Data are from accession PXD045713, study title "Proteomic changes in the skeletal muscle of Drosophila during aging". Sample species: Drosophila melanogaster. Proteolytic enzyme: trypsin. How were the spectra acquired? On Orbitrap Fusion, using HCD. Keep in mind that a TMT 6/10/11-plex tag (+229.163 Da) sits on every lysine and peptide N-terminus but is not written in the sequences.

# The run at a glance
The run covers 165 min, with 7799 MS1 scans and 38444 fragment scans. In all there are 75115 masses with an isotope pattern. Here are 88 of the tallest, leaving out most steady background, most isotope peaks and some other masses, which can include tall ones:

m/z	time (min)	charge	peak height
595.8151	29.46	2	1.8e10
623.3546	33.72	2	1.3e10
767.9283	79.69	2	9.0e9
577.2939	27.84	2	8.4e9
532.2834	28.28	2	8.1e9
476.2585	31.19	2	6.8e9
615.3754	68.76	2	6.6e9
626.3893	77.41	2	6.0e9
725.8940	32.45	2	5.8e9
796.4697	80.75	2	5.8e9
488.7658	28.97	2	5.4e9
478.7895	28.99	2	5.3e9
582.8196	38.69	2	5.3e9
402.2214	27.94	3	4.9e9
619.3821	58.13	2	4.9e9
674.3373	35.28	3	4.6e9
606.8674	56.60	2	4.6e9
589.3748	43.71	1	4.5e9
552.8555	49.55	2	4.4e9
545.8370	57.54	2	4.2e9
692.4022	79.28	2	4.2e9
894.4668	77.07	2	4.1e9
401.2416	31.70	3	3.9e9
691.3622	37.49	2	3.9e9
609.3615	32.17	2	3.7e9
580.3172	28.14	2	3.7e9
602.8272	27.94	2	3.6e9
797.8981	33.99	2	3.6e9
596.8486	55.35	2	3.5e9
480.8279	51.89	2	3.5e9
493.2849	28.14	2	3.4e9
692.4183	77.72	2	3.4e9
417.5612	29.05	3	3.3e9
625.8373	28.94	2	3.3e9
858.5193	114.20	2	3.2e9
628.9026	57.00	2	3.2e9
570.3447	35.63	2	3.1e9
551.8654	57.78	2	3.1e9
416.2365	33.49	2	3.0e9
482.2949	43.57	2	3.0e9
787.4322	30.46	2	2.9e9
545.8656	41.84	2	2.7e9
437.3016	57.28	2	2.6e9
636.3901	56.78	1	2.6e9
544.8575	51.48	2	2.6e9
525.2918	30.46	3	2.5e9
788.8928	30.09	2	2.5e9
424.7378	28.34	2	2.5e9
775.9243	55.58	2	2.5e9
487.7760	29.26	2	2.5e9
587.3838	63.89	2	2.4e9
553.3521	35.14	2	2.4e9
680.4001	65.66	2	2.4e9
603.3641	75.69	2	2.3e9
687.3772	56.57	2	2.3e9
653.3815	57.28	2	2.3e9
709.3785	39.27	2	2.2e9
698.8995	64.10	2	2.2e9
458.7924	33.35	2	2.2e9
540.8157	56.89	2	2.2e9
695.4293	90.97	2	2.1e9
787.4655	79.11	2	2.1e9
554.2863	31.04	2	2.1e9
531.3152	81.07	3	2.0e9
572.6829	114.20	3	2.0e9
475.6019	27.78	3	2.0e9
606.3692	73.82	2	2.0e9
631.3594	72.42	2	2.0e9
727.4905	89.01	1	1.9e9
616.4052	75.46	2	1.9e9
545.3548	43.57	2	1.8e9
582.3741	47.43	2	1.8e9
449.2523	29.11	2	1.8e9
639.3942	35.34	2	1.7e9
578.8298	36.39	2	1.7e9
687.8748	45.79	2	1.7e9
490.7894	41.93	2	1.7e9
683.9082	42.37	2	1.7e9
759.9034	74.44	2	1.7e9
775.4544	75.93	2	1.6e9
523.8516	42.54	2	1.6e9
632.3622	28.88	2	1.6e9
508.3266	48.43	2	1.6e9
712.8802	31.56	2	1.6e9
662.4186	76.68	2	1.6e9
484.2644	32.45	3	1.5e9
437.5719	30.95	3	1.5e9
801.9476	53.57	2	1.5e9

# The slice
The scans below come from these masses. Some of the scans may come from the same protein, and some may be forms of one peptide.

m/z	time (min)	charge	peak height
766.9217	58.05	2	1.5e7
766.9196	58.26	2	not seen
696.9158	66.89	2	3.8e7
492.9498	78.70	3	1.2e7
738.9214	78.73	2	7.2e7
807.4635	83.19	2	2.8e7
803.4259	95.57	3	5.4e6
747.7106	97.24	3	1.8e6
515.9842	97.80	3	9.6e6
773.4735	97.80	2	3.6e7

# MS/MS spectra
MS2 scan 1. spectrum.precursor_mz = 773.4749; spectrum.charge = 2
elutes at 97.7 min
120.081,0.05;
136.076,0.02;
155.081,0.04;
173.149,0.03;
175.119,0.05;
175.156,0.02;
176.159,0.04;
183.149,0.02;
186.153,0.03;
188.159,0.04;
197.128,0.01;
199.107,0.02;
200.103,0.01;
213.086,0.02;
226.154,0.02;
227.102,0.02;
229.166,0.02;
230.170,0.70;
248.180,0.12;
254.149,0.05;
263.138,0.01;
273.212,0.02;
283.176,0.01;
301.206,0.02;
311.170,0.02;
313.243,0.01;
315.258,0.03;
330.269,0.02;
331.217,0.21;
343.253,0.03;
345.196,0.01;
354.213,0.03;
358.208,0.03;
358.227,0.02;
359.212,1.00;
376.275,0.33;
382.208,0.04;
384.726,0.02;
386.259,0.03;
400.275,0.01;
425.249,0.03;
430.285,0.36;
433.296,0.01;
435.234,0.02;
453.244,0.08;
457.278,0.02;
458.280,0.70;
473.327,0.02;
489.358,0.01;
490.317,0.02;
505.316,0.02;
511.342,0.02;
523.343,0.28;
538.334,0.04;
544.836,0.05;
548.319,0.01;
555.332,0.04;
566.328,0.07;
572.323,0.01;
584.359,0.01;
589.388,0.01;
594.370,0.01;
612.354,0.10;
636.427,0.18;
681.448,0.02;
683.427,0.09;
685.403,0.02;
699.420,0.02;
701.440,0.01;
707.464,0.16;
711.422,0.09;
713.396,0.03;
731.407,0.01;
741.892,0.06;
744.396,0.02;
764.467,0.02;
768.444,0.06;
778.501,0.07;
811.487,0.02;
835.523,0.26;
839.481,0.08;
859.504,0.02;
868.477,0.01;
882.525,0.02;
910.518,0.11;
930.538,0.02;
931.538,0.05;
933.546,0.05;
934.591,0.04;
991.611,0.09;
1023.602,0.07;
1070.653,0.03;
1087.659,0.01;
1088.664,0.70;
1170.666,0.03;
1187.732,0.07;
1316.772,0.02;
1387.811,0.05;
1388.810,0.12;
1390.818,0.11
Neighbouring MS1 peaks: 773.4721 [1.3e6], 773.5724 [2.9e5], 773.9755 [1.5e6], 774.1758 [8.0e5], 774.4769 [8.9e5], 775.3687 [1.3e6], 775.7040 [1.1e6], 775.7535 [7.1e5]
Proposed sequence: EVPGVGAALFK, 0.99
Assignments:
imm(F)	120.08
internal PG	155.08
internal VP	197.13
internal GAA	200.10
whole tag	230.17
internal VPG	254.15
internal PGVG	311.17
a1	331.22
b1	359.21
y1	376.28
internal PGVGA	382.21
a2	430.29
internal PGVGAA	453.24
b2	458.28
y2	523.34
y9(2+)	544.84
b3	555.33
a4	584.36
y10(2+)	594.37
b4	612.35
y3	636.43
a5	683.43
y4	707.46
b5	711.42
parent-H2O(2+)	764.47
b6	768.44
y5	778.50
a7	811.49
y6	835.52
b7	839.48
a8	882.53
b8	910.52
y7	934.59
y8	991.61
b9	1023.60
y9	1088.66
b10	1170.67
y10	1187.73

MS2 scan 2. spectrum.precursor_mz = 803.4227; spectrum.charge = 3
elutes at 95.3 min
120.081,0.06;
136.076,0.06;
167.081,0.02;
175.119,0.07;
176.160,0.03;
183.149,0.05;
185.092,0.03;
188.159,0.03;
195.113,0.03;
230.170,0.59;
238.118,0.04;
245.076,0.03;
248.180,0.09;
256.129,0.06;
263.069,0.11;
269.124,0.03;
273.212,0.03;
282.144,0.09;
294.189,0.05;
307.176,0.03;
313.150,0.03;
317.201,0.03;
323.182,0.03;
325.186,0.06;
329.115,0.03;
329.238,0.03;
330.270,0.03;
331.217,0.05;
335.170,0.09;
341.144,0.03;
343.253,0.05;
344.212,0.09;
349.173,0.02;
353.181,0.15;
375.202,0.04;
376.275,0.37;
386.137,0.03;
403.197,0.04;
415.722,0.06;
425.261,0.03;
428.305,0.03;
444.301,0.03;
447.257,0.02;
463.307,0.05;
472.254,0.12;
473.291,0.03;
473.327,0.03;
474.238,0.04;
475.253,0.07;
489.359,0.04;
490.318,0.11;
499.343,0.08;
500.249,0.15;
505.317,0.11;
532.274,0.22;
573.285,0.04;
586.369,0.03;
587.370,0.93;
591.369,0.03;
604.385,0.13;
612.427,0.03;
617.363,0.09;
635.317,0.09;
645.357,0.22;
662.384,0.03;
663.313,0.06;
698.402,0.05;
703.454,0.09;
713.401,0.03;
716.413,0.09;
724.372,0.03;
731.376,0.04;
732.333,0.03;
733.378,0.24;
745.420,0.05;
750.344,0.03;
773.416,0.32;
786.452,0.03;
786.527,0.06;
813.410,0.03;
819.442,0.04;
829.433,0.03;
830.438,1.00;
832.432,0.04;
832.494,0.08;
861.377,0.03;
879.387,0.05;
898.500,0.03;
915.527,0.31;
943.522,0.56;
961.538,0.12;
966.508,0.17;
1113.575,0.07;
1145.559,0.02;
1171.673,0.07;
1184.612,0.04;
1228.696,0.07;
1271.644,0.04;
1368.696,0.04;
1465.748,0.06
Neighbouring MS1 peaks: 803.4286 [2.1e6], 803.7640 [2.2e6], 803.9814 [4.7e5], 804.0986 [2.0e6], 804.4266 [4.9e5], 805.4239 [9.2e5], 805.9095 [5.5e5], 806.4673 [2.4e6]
Proposed sequence: NMGLQGIPPSAFYSEPNK, 0.90
Assignments:
imm(F)	120.08
imm(Y)	136.08
internal PS-H2O	167.08
internal PS	185.09
internal PP	195.11
whole tag	230.17
internal PSA-H2O	238.12
internal PSA	256.13
internal PPS	282.14
y3(2+)	294.19
internal EPN	341.14
b1	344.21
internal PPSA	353.18
y1	376.28
internal PSAF	403.20
a2	447.26
y2-NH3	473.29
b2	475.25
y2	490.32
internal PPSAF	500.25
b3	532.27
y3	587.37
a4	617.36
b4	645.36
internal PPSAFY	663.31
y4-H2O	698.40
y4	716.41
y11-H2O(2+)	724.37
y11(2+)	733.38
a5	745.42
b5	773.42
b6-NH3	813.41
b6	830.44
a7	915.53
b7	943.52
y6	966.51
y7	1113.58
y8	1184.61
y9	1271.64
y10	1368.70
y11	1465.75

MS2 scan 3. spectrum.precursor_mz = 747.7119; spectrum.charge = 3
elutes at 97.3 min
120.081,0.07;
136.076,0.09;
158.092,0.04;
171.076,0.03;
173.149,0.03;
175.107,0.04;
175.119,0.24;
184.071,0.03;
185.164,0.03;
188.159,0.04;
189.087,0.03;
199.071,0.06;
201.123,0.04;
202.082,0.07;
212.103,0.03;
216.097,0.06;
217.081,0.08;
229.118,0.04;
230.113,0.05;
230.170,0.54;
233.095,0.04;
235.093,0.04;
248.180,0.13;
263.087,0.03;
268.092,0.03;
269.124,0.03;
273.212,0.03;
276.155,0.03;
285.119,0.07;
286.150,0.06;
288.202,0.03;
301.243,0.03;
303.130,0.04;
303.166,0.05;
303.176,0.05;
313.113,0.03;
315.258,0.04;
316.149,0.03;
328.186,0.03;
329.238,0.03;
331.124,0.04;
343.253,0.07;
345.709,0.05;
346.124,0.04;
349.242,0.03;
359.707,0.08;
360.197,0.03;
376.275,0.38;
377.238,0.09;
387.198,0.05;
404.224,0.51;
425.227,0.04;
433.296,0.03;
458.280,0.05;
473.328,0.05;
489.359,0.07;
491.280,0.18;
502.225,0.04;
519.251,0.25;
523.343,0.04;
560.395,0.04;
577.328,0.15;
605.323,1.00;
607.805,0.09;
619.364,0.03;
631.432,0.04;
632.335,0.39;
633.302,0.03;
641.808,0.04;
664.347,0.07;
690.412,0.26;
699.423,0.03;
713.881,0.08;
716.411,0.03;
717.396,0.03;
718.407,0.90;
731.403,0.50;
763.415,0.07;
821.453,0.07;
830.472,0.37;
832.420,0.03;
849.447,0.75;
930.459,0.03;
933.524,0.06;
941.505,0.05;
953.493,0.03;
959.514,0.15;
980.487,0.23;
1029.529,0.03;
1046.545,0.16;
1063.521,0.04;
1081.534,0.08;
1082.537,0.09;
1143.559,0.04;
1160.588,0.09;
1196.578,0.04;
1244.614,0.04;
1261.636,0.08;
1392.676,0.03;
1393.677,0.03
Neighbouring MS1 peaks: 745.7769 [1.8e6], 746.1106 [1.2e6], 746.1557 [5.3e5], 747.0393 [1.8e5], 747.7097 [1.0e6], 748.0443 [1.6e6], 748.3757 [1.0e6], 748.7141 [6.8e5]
Proposed sequence: FNNIMMTNSEVVLDTQR, 0.99
Assignments:
imm(F)	120.08
y1-NH3	158.09
y1	175.12
internal NS-H2O	184.07
internal SE-CO	189.09
internal SE-H2O	199.07
internal EV-CO	201.12
internal NS	202.08
internal TQ-H2O	212.10
internal TN	216.10
internal SE	217.08
internal EV	229.12
internal TQ	230.11
whole tag	230.17
internal MT	233.10
internal MM-CO	235.09
internal MM	263.09
internal TNS-H2O	285.12
y2-NH3	286.15
internal TNS	303.13
y2	303.18
internal NSE-H2O	313.11
internal SEV	316.15
internal EVV	328.19
internal NSE	331.12
a1	349.24
b1	377.24
y3-NH3	387.20
y3	404.22
b2	491.28
y4-NH3	502.23
y4	519.25
a3	577.33
b3	605.32
y5	632.34
a4	690.41
b4	718.41
y6	731.40
a5	821.45
y7	830.47
b5-NH3	832.42
b5	849.45
y8-H2O	941.51
y8	959.51
b6	980.49
y9	1046.55
b7-H2O	1063.52
b7	1081.53
b7 M+1	1082.54
y10-NH3	1143.56
y10	1160.59
y11-NH3	1244.61
y11	1261.64
y12	1392.68
y12 M+1	1393.68

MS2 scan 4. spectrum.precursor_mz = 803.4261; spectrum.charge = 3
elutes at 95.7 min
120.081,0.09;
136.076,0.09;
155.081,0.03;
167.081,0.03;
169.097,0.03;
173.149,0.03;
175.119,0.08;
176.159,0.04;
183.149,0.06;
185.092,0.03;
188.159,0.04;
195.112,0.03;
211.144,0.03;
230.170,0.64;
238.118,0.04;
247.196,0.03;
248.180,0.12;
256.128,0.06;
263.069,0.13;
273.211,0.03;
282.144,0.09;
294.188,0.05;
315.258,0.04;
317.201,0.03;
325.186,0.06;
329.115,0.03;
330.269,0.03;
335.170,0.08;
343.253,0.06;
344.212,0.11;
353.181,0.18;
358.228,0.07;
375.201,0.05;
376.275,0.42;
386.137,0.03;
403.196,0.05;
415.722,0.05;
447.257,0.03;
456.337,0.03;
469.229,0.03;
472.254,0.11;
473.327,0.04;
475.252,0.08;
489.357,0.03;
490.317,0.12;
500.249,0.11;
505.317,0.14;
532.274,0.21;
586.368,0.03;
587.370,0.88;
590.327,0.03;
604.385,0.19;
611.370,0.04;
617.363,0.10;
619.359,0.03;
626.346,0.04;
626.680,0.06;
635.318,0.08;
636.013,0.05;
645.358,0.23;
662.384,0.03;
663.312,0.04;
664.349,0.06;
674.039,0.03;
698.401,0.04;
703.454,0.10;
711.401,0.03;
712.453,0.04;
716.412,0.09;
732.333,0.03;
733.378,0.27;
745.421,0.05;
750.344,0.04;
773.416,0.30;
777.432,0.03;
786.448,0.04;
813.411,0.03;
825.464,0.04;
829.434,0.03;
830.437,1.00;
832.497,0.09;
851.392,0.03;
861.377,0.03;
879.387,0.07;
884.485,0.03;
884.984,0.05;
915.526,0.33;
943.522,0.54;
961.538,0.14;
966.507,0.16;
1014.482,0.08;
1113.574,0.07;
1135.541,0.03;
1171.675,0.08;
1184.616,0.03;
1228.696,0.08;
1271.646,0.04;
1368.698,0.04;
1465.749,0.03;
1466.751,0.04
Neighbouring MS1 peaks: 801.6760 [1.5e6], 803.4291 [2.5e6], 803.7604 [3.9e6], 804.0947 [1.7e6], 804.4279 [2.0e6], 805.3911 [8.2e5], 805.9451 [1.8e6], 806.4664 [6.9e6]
The same precursor as scan 2 and at about the same time. Recurring here: that scan's y4, y6, y7, y8, y9, y10, y11 and y11(2+).
Proposed sequence: NMGLQGIPPSAFYSEPNK, 0.99
Assignments:
imm(F)	120.08
imm(Y)	136.08
internal PS-H2O	167.08
internal IP-CO	183.15
internal PS	185.09
internal PP	195.11
internal IP	211.14
whole tag	230.17
internal PSA-H2O	238.12
internal PSA	256.13
internal PPS	282.14
y3(2+)	294.19
b1	344.21
internal PPSA	353.18
y1	376.28
internal PSAF	403.20
a2	447.26
b2	475.25
y2	490.32
internal PPSAF	500.25
b3	532.27
y3	587.37
a4	617.36
b4	645.36
internal PPSAFY	663.31
y4-H2O	698.40
y4	716.41
y11(2+)	733.38
a5	745.42
b5	773.42
b6-NH3	813.41
b6	830.44
a7	915.53
b7	943.52
y6	966.51
y7	1113.57
y8	1184.62
y9	1271.65
y10	1368.70
y11	1465.75
y11 M+1	1466.75

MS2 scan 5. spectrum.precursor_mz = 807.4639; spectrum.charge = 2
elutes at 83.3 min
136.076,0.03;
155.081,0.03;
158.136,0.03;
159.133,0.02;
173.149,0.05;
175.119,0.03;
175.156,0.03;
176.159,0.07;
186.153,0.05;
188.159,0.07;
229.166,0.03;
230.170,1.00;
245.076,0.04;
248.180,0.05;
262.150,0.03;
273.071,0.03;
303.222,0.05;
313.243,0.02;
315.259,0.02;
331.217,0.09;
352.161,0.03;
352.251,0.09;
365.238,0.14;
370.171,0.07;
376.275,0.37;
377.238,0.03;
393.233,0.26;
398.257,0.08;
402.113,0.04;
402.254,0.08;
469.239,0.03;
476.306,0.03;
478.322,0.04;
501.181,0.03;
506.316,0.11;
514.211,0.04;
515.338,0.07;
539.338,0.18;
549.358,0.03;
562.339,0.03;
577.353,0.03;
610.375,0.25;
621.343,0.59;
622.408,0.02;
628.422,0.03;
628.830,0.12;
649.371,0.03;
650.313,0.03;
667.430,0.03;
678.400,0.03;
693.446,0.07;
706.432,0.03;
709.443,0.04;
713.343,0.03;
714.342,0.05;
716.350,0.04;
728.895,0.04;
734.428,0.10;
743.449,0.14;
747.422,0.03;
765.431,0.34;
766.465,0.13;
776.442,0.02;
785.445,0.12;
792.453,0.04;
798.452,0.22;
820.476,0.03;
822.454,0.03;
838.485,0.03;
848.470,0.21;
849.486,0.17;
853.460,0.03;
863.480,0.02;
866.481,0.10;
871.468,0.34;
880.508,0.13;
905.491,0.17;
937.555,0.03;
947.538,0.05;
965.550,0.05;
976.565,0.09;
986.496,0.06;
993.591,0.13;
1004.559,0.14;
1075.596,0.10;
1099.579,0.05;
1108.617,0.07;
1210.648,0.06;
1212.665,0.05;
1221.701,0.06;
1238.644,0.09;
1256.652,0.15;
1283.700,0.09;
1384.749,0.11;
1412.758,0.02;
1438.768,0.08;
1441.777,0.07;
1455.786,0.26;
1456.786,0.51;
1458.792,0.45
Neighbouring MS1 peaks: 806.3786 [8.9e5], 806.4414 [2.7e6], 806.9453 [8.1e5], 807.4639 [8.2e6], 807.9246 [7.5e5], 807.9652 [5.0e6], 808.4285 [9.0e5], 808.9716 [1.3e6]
Proposed sequence: YLDINGVAYK, 0.99
Assignments:
imm(Y)	136.08
whole tag	230.17
a1	365.24
y1	376.28
b1	393.23
a2	478.32
b2	506.32
y2	539.34
y3	610.38
b3	621.34
a4	706.43
y4	709.44
b4	734.43
y5	766.47
a5	820.48
b5	848.47
y6-NH3	863.48
y6	880.51
b6	905.49
y7-NH3	976.57
y7	993.59
b7	1004.56
b8	1075.60
y8	1108.62
y9	1221.70

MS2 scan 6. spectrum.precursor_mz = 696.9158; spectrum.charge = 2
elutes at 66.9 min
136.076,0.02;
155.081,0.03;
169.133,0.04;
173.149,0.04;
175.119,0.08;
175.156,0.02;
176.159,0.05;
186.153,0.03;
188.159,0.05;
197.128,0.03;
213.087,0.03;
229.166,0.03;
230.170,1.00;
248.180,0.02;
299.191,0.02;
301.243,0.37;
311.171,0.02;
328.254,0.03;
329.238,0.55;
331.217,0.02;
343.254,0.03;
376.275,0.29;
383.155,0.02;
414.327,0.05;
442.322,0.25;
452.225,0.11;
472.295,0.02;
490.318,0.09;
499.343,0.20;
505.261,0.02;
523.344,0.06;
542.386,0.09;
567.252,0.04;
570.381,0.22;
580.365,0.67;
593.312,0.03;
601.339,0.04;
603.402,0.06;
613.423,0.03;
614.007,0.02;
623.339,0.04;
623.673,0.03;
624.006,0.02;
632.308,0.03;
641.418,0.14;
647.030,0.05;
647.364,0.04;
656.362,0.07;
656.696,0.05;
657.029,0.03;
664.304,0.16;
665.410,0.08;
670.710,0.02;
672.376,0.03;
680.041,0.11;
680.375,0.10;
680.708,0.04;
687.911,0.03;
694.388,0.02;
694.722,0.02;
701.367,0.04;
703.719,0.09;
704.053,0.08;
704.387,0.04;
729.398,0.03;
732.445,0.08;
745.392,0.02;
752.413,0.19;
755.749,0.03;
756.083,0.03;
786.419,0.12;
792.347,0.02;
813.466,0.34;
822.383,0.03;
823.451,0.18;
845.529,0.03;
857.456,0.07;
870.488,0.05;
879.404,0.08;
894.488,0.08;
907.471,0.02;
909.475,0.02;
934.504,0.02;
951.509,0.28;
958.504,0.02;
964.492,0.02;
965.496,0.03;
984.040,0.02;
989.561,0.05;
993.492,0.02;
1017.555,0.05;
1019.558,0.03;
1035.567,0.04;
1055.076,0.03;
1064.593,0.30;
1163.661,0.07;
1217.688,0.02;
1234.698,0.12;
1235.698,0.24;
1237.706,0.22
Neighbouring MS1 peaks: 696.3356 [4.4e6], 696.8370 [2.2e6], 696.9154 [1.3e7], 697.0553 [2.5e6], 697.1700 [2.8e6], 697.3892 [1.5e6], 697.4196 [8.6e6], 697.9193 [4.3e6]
Proposed sequence: VLGAAGDGFK, 0.99
Assignments:
whole tag	230.17
a1	301.24
b1	329.24
y1	376.28
a2	414.33
b2	442.32
b3	499.34
y2	523.34
a4	542.39
b4	570.38
y3	580.37
a5	613.42
b5	641.42
parent-H2O(2+)	687.91
y5	752.41
b7	813.47
y6	823.45
b8	870.49
y7	894.49
y8	951.51
a9	989.56
b9	1017.56
y9	1064.59
Likely also present: LEEAGGATSAQIELNK, charge 3, m/z 697.06; its peaks: b2 472.30, y2 490.32, b3 601.34, y3 603.40, b4 672.38, b5 729.40, y4 732.45, b6 786.42, y5 845.53, b7 857.46, b8 958.50

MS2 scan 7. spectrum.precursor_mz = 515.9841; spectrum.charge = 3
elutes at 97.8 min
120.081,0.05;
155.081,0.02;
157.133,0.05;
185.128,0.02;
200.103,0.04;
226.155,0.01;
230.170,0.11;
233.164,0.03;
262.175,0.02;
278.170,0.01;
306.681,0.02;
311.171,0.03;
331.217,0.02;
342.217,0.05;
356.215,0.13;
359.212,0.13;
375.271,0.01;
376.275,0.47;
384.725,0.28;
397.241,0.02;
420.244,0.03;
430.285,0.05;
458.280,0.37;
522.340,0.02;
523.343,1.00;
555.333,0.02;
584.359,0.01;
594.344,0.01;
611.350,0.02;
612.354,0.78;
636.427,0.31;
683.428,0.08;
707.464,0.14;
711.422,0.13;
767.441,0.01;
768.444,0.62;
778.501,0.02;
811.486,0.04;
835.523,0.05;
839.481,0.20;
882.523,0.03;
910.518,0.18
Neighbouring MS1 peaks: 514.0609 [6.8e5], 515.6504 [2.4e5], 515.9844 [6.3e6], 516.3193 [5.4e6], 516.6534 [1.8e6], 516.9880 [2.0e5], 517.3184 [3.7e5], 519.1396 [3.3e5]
The same neutral mass as scan 1, at another charge and at about the same time. Shared peaks include that scan's b7, b8, y1, y2, y3, y4, y5 and y6.
Proposed sequence: EVPGVGAALFK, 0.99
Assignments:
imm(F)	120.08
internal PG	155.08
internal AL-CO	157.13
internal AL	185.13
internal GAA	200.10
whole tag	230.17
y2(2+)	262.18
internal PGVG	311.17
a1	331.22
b1	359.21
y1	376.28
a2	430.29
b2	458.28
y2	523.34
b3	555.33
a4	584.36
b4-H2O	594.34
b4	612.35
y3	636.43
a5	683.43
y4	707.46
b5	711.42
b6	768.44
y5	778.50
a7	811.49
y6	835.52
b7	839.48
a8	882.52
b8	910.52

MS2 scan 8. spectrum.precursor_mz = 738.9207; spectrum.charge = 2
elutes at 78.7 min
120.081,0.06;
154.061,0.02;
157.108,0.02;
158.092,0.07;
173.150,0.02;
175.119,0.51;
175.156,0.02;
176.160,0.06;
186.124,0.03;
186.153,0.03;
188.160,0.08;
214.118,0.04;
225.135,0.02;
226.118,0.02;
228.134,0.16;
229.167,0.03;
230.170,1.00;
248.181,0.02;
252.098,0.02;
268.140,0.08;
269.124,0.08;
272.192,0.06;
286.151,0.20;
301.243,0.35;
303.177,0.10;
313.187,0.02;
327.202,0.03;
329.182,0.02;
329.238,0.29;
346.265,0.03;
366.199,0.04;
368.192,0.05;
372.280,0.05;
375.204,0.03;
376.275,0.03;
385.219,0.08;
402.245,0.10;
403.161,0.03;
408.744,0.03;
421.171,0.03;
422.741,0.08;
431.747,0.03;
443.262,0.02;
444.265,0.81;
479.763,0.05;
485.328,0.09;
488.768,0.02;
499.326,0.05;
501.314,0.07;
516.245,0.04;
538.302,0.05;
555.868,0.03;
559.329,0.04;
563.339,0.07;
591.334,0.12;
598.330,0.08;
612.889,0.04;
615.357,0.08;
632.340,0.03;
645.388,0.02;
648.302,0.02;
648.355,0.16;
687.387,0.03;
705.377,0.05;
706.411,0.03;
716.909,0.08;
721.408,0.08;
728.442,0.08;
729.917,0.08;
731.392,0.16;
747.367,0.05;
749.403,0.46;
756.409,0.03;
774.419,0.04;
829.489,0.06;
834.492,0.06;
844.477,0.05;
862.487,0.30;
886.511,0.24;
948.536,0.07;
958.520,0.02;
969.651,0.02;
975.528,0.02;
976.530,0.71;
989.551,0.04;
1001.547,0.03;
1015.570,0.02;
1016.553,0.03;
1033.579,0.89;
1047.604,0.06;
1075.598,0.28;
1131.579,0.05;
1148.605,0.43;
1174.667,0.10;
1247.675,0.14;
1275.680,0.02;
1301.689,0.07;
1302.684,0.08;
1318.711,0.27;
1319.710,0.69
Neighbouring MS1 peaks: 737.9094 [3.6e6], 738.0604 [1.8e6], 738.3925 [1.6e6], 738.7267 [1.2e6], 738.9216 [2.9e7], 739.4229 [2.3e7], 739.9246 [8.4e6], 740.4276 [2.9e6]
Proposed sequence: VDFGTLNVVQR, 0.99
Assignments:
imm(F)	120.08
y1-H2O	157.11
y1-NH3	158.09
y1	175.12
internal NV-CO	186.12
internal NV	214.12
internal LN	228.13
whole tag	230.17
y2-NH3	286.15
a1	301.24
y2	303.18
internal NVV	313.19
internal LNV	327.20
internal TLN	329.18
b1	329.24
y3-NH3	385.22
y3	402.25
internal DFGT	421.17
b2	444.27
y4	501.31
a3	563.34
b3	591.33
y5-NH3	598.33
y5	615.36
b4	648.36
a5	721.41
y6	728.44
parent-H2O(2+)	729.92
b5-H2O	731.39
b5	749.40
y7	829.49
a6	834.49
b6-H2O	844.48
b6	862.49
y8	886.51
a7	948.54
b7-H2O	958.52
b7	976.53
y9-H2O	1015.57
y9-NH3	1016.55
y9	1033.58
a8	1047.60
b8	1075.60
y10-NH3	1131.58
y10	1148.61
b9	1174.67

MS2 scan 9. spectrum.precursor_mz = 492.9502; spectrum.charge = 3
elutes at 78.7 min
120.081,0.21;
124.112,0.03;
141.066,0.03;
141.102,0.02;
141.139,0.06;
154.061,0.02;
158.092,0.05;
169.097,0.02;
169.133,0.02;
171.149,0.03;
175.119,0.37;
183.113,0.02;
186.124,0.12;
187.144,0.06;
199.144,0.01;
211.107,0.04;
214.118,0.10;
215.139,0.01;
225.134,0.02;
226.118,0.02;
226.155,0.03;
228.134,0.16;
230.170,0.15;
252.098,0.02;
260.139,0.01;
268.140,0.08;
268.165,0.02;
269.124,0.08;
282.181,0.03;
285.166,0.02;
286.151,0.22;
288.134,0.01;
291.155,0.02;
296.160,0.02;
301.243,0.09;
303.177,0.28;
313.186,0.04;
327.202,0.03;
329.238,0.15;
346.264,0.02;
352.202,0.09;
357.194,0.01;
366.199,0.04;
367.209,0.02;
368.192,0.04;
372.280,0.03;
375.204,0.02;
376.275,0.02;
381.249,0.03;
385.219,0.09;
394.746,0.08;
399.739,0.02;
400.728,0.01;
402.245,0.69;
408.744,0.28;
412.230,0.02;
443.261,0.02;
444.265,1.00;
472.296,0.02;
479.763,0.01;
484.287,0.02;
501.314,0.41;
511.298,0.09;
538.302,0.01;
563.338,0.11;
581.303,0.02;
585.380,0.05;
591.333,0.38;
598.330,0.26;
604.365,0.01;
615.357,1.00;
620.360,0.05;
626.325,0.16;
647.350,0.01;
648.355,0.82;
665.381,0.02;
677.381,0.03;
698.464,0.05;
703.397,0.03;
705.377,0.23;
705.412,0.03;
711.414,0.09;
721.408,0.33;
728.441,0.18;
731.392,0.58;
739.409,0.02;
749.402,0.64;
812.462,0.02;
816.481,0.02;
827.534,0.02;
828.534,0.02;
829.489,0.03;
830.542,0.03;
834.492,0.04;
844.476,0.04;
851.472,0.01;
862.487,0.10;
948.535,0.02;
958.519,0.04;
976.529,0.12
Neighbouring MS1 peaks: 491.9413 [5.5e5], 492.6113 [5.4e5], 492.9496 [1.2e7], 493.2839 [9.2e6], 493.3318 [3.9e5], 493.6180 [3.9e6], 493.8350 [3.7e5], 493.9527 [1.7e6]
The same neutral mass as scan 8, in a different charge state and at about the same time. Recurring here: that scan's b7, y1, y2, y3, y4, y5, y6 and y7.
Proposed sequence: VDFGTLNVVQR, 0.99
Assignments:
imm(F)	120.08
y1-NH3	158.09
internal VV-CO	171.15
y1	175.12
internal NV-CO	186.12
internal TL-CO	187.14
internal VV	199.14
internal NV	214.12
internal TL	215.14
internal LN	228.13
whole tag	230.17
y2-H2O	285.17
y2-NH3	286.15
a1	301.24
y2	303.18
internal NVV	313.19
internal LNV	327.20
b1	329.24
y3-NH3	385.22
y3	402.25
b2	444.27
y4-NH3	484.29
y4	501.31
a3	563.34
b3	591.33
y5-NH3	598.33
y5	615.36
a4	620.36
b4	648.36
y6-NH3	711.41
a5	721.41
y6	728.44
b5-H2O	731.39
b5	749.40
y7-NH3	812.46
y7	829.49
a6	834.49
b6-H2O	844.48
b6	862.49
a7	948.54
b7-H2O	958.52
b7	976.53

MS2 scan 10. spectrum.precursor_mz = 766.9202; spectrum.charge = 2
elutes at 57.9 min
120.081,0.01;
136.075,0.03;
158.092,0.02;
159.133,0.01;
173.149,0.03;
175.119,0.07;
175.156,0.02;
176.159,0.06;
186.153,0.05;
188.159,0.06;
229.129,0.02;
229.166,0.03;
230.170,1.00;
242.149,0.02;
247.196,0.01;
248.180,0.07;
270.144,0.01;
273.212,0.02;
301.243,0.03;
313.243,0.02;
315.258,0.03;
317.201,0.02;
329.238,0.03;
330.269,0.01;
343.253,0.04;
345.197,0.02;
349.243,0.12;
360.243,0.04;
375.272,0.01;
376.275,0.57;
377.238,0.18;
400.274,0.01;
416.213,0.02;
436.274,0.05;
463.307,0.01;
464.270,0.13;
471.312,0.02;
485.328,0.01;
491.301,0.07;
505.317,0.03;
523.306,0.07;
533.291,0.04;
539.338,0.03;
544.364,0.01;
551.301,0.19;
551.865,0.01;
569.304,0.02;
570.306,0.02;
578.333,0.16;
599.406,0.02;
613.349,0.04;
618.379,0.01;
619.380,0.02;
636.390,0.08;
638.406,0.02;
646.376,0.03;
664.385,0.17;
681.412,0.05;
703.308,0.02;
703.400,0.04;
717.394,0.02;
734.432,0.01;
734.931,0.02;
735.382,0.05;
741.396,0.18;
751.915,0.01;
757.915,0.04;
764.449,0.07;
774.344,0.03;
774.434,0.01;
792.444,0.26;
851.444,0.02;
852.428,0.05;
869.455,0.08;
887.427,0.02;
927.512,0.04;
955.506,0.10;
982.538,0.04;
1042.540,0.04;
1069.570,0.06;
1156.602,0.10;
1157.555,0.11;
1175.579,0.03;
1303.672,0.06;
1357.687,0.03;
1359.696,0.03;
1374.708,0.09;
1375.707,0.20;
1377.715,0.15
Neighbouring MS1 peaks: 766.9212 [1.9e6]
Proposed sequence: FSSLQYSDK, 0.99
Assignments:
imm(F)	120.08
imm(Y)	136.08
whole tag	230.17
internal LQ	242.15
a1	349.24
y1	376.28
b1	377.24
internal SSLQ	416.21
a2	436.27
b2	464.27
y2	491.30
a3	523.31
b3-H2O	533.29
b3	551.30
y3	578.33
a4	636.39
b4-H2O	646.38
b4	664.39
y4	741.40
parent-H2O(2+)	757.92
a5	764.45
b5-H2O	774.43
b5	792.44
y5-H2O	851.44
y5-NH3	852.43
y5	869.46
a6	927.51
b6	955.51
y6	982.54
b7	1042.54
y7	1069.57
y8	1156.60
b8	1157.56

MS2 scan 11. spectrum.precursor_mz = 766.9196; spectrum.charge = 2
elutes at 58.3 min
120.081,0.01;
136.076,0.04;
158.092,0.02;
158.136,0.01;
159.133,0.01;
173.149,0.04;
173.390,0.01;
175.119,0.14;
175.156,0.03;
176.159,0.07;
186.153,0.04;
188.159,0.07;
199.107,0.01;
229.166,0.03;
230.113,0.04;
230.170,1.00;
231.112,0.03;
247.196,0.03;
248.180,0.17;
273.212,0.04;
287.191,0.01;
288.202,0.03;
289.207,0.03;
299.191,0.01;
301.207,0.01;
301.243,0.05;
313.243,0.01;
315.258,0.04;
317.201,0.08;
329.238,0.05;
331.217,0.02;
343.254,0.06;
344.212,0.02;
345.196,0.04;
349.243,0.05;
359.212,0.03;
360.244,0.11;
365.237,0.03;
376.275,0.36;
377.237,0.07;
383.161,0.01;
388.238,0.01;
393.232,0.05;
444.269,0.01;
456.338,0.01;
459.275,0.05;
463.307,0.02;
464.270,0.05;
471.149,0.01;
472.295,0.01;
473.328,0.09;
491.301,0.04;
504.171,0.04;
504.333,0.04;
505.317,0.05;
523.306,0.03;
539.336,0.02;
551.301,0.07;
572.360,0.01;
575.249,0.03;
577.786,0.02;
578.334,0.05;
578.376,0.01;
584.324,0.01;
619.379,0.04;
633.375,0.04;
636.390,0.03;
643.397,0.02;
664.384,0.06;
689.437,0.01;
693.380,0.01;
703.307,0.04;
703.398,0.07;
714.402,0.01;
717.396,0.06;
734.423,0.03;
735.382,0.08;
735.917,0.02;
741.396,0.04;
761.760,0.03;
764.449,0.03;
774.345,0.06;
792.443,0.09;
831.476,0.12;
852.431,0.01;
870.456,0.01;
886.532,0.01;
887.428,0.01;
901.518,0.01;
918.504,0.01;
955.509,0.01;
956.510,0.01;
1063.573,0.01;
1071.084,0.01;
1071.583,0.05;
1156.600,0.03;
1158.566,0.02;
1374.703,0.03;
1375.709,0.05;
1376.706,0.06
The same precursor as scan 10 and at about the same time. Recurring here: that scan's b4, b5, b6, y1, y2, y3, y4 and y8.
Proposed sequence: FSSLQYSDK, 0.99
Assignments:
imm(F)	120.08
imm(Y)	136.08
whole tag	230.17
a1	349.24
y1	376.28
b1	377.24
b2	464.27
y2	491.30
a3	523.31
b3	551.30
y3	578.33
a4	636.39
b4	664.38
y4	741.40
a5	764.45
b5	792.44
y5-NH3	852.43
b6	955.51
b6 M+1	956.51
y8	1156.60

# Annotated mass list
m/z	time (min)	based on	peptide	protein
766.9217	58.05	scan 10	FSSLQYSDK	Uggt
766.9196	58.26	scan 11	FSSLQYSDK	Uggt
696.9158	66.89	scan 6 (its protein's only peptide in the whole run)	VLGAAGDGFK	Short-chain specific acyl-CoA dehydrogenase, mitochondrial (Q9VGC2) (rests on one peptide)
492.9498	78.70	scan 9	VDFGTLNVVQR	LD34147p (Q7K3E2)
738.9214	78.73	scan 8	VDFGTLNVVQR	LD34147p (Q7K3E2)
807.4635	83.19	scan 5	YLDINGVAYK	Uggt
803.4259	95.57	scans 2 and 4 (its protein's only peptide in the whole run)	NMGLQGIPPSAFYSEPNK	Kyat (rests on one peptide)
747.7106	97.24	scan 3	FNNIMMTNSEVVLDTQR	LD34147p (Q7K3E2)
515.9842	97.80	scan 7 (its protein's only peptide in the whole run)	EVPGVGAALFK	mesh (rests on one peptide)
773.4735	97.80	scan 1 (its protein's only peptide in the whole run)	EVPGVGAALFK	mesh (rests on one peptide)

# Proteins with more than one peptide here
- Scans 3, 8 and 9: 2 peptides of LD34147p (Dmel\CG5080, Q7K3E2). These scans cover residues 350-366 and 368-378 of its 554 residues.
- Scans 5, 10 and 11: 2 peptides of UDP-glucose:glycoprotein glucosyltransferase (Uggt, Q09332). These scans cover residues 700-709 and 897-905 of its 1548 residues.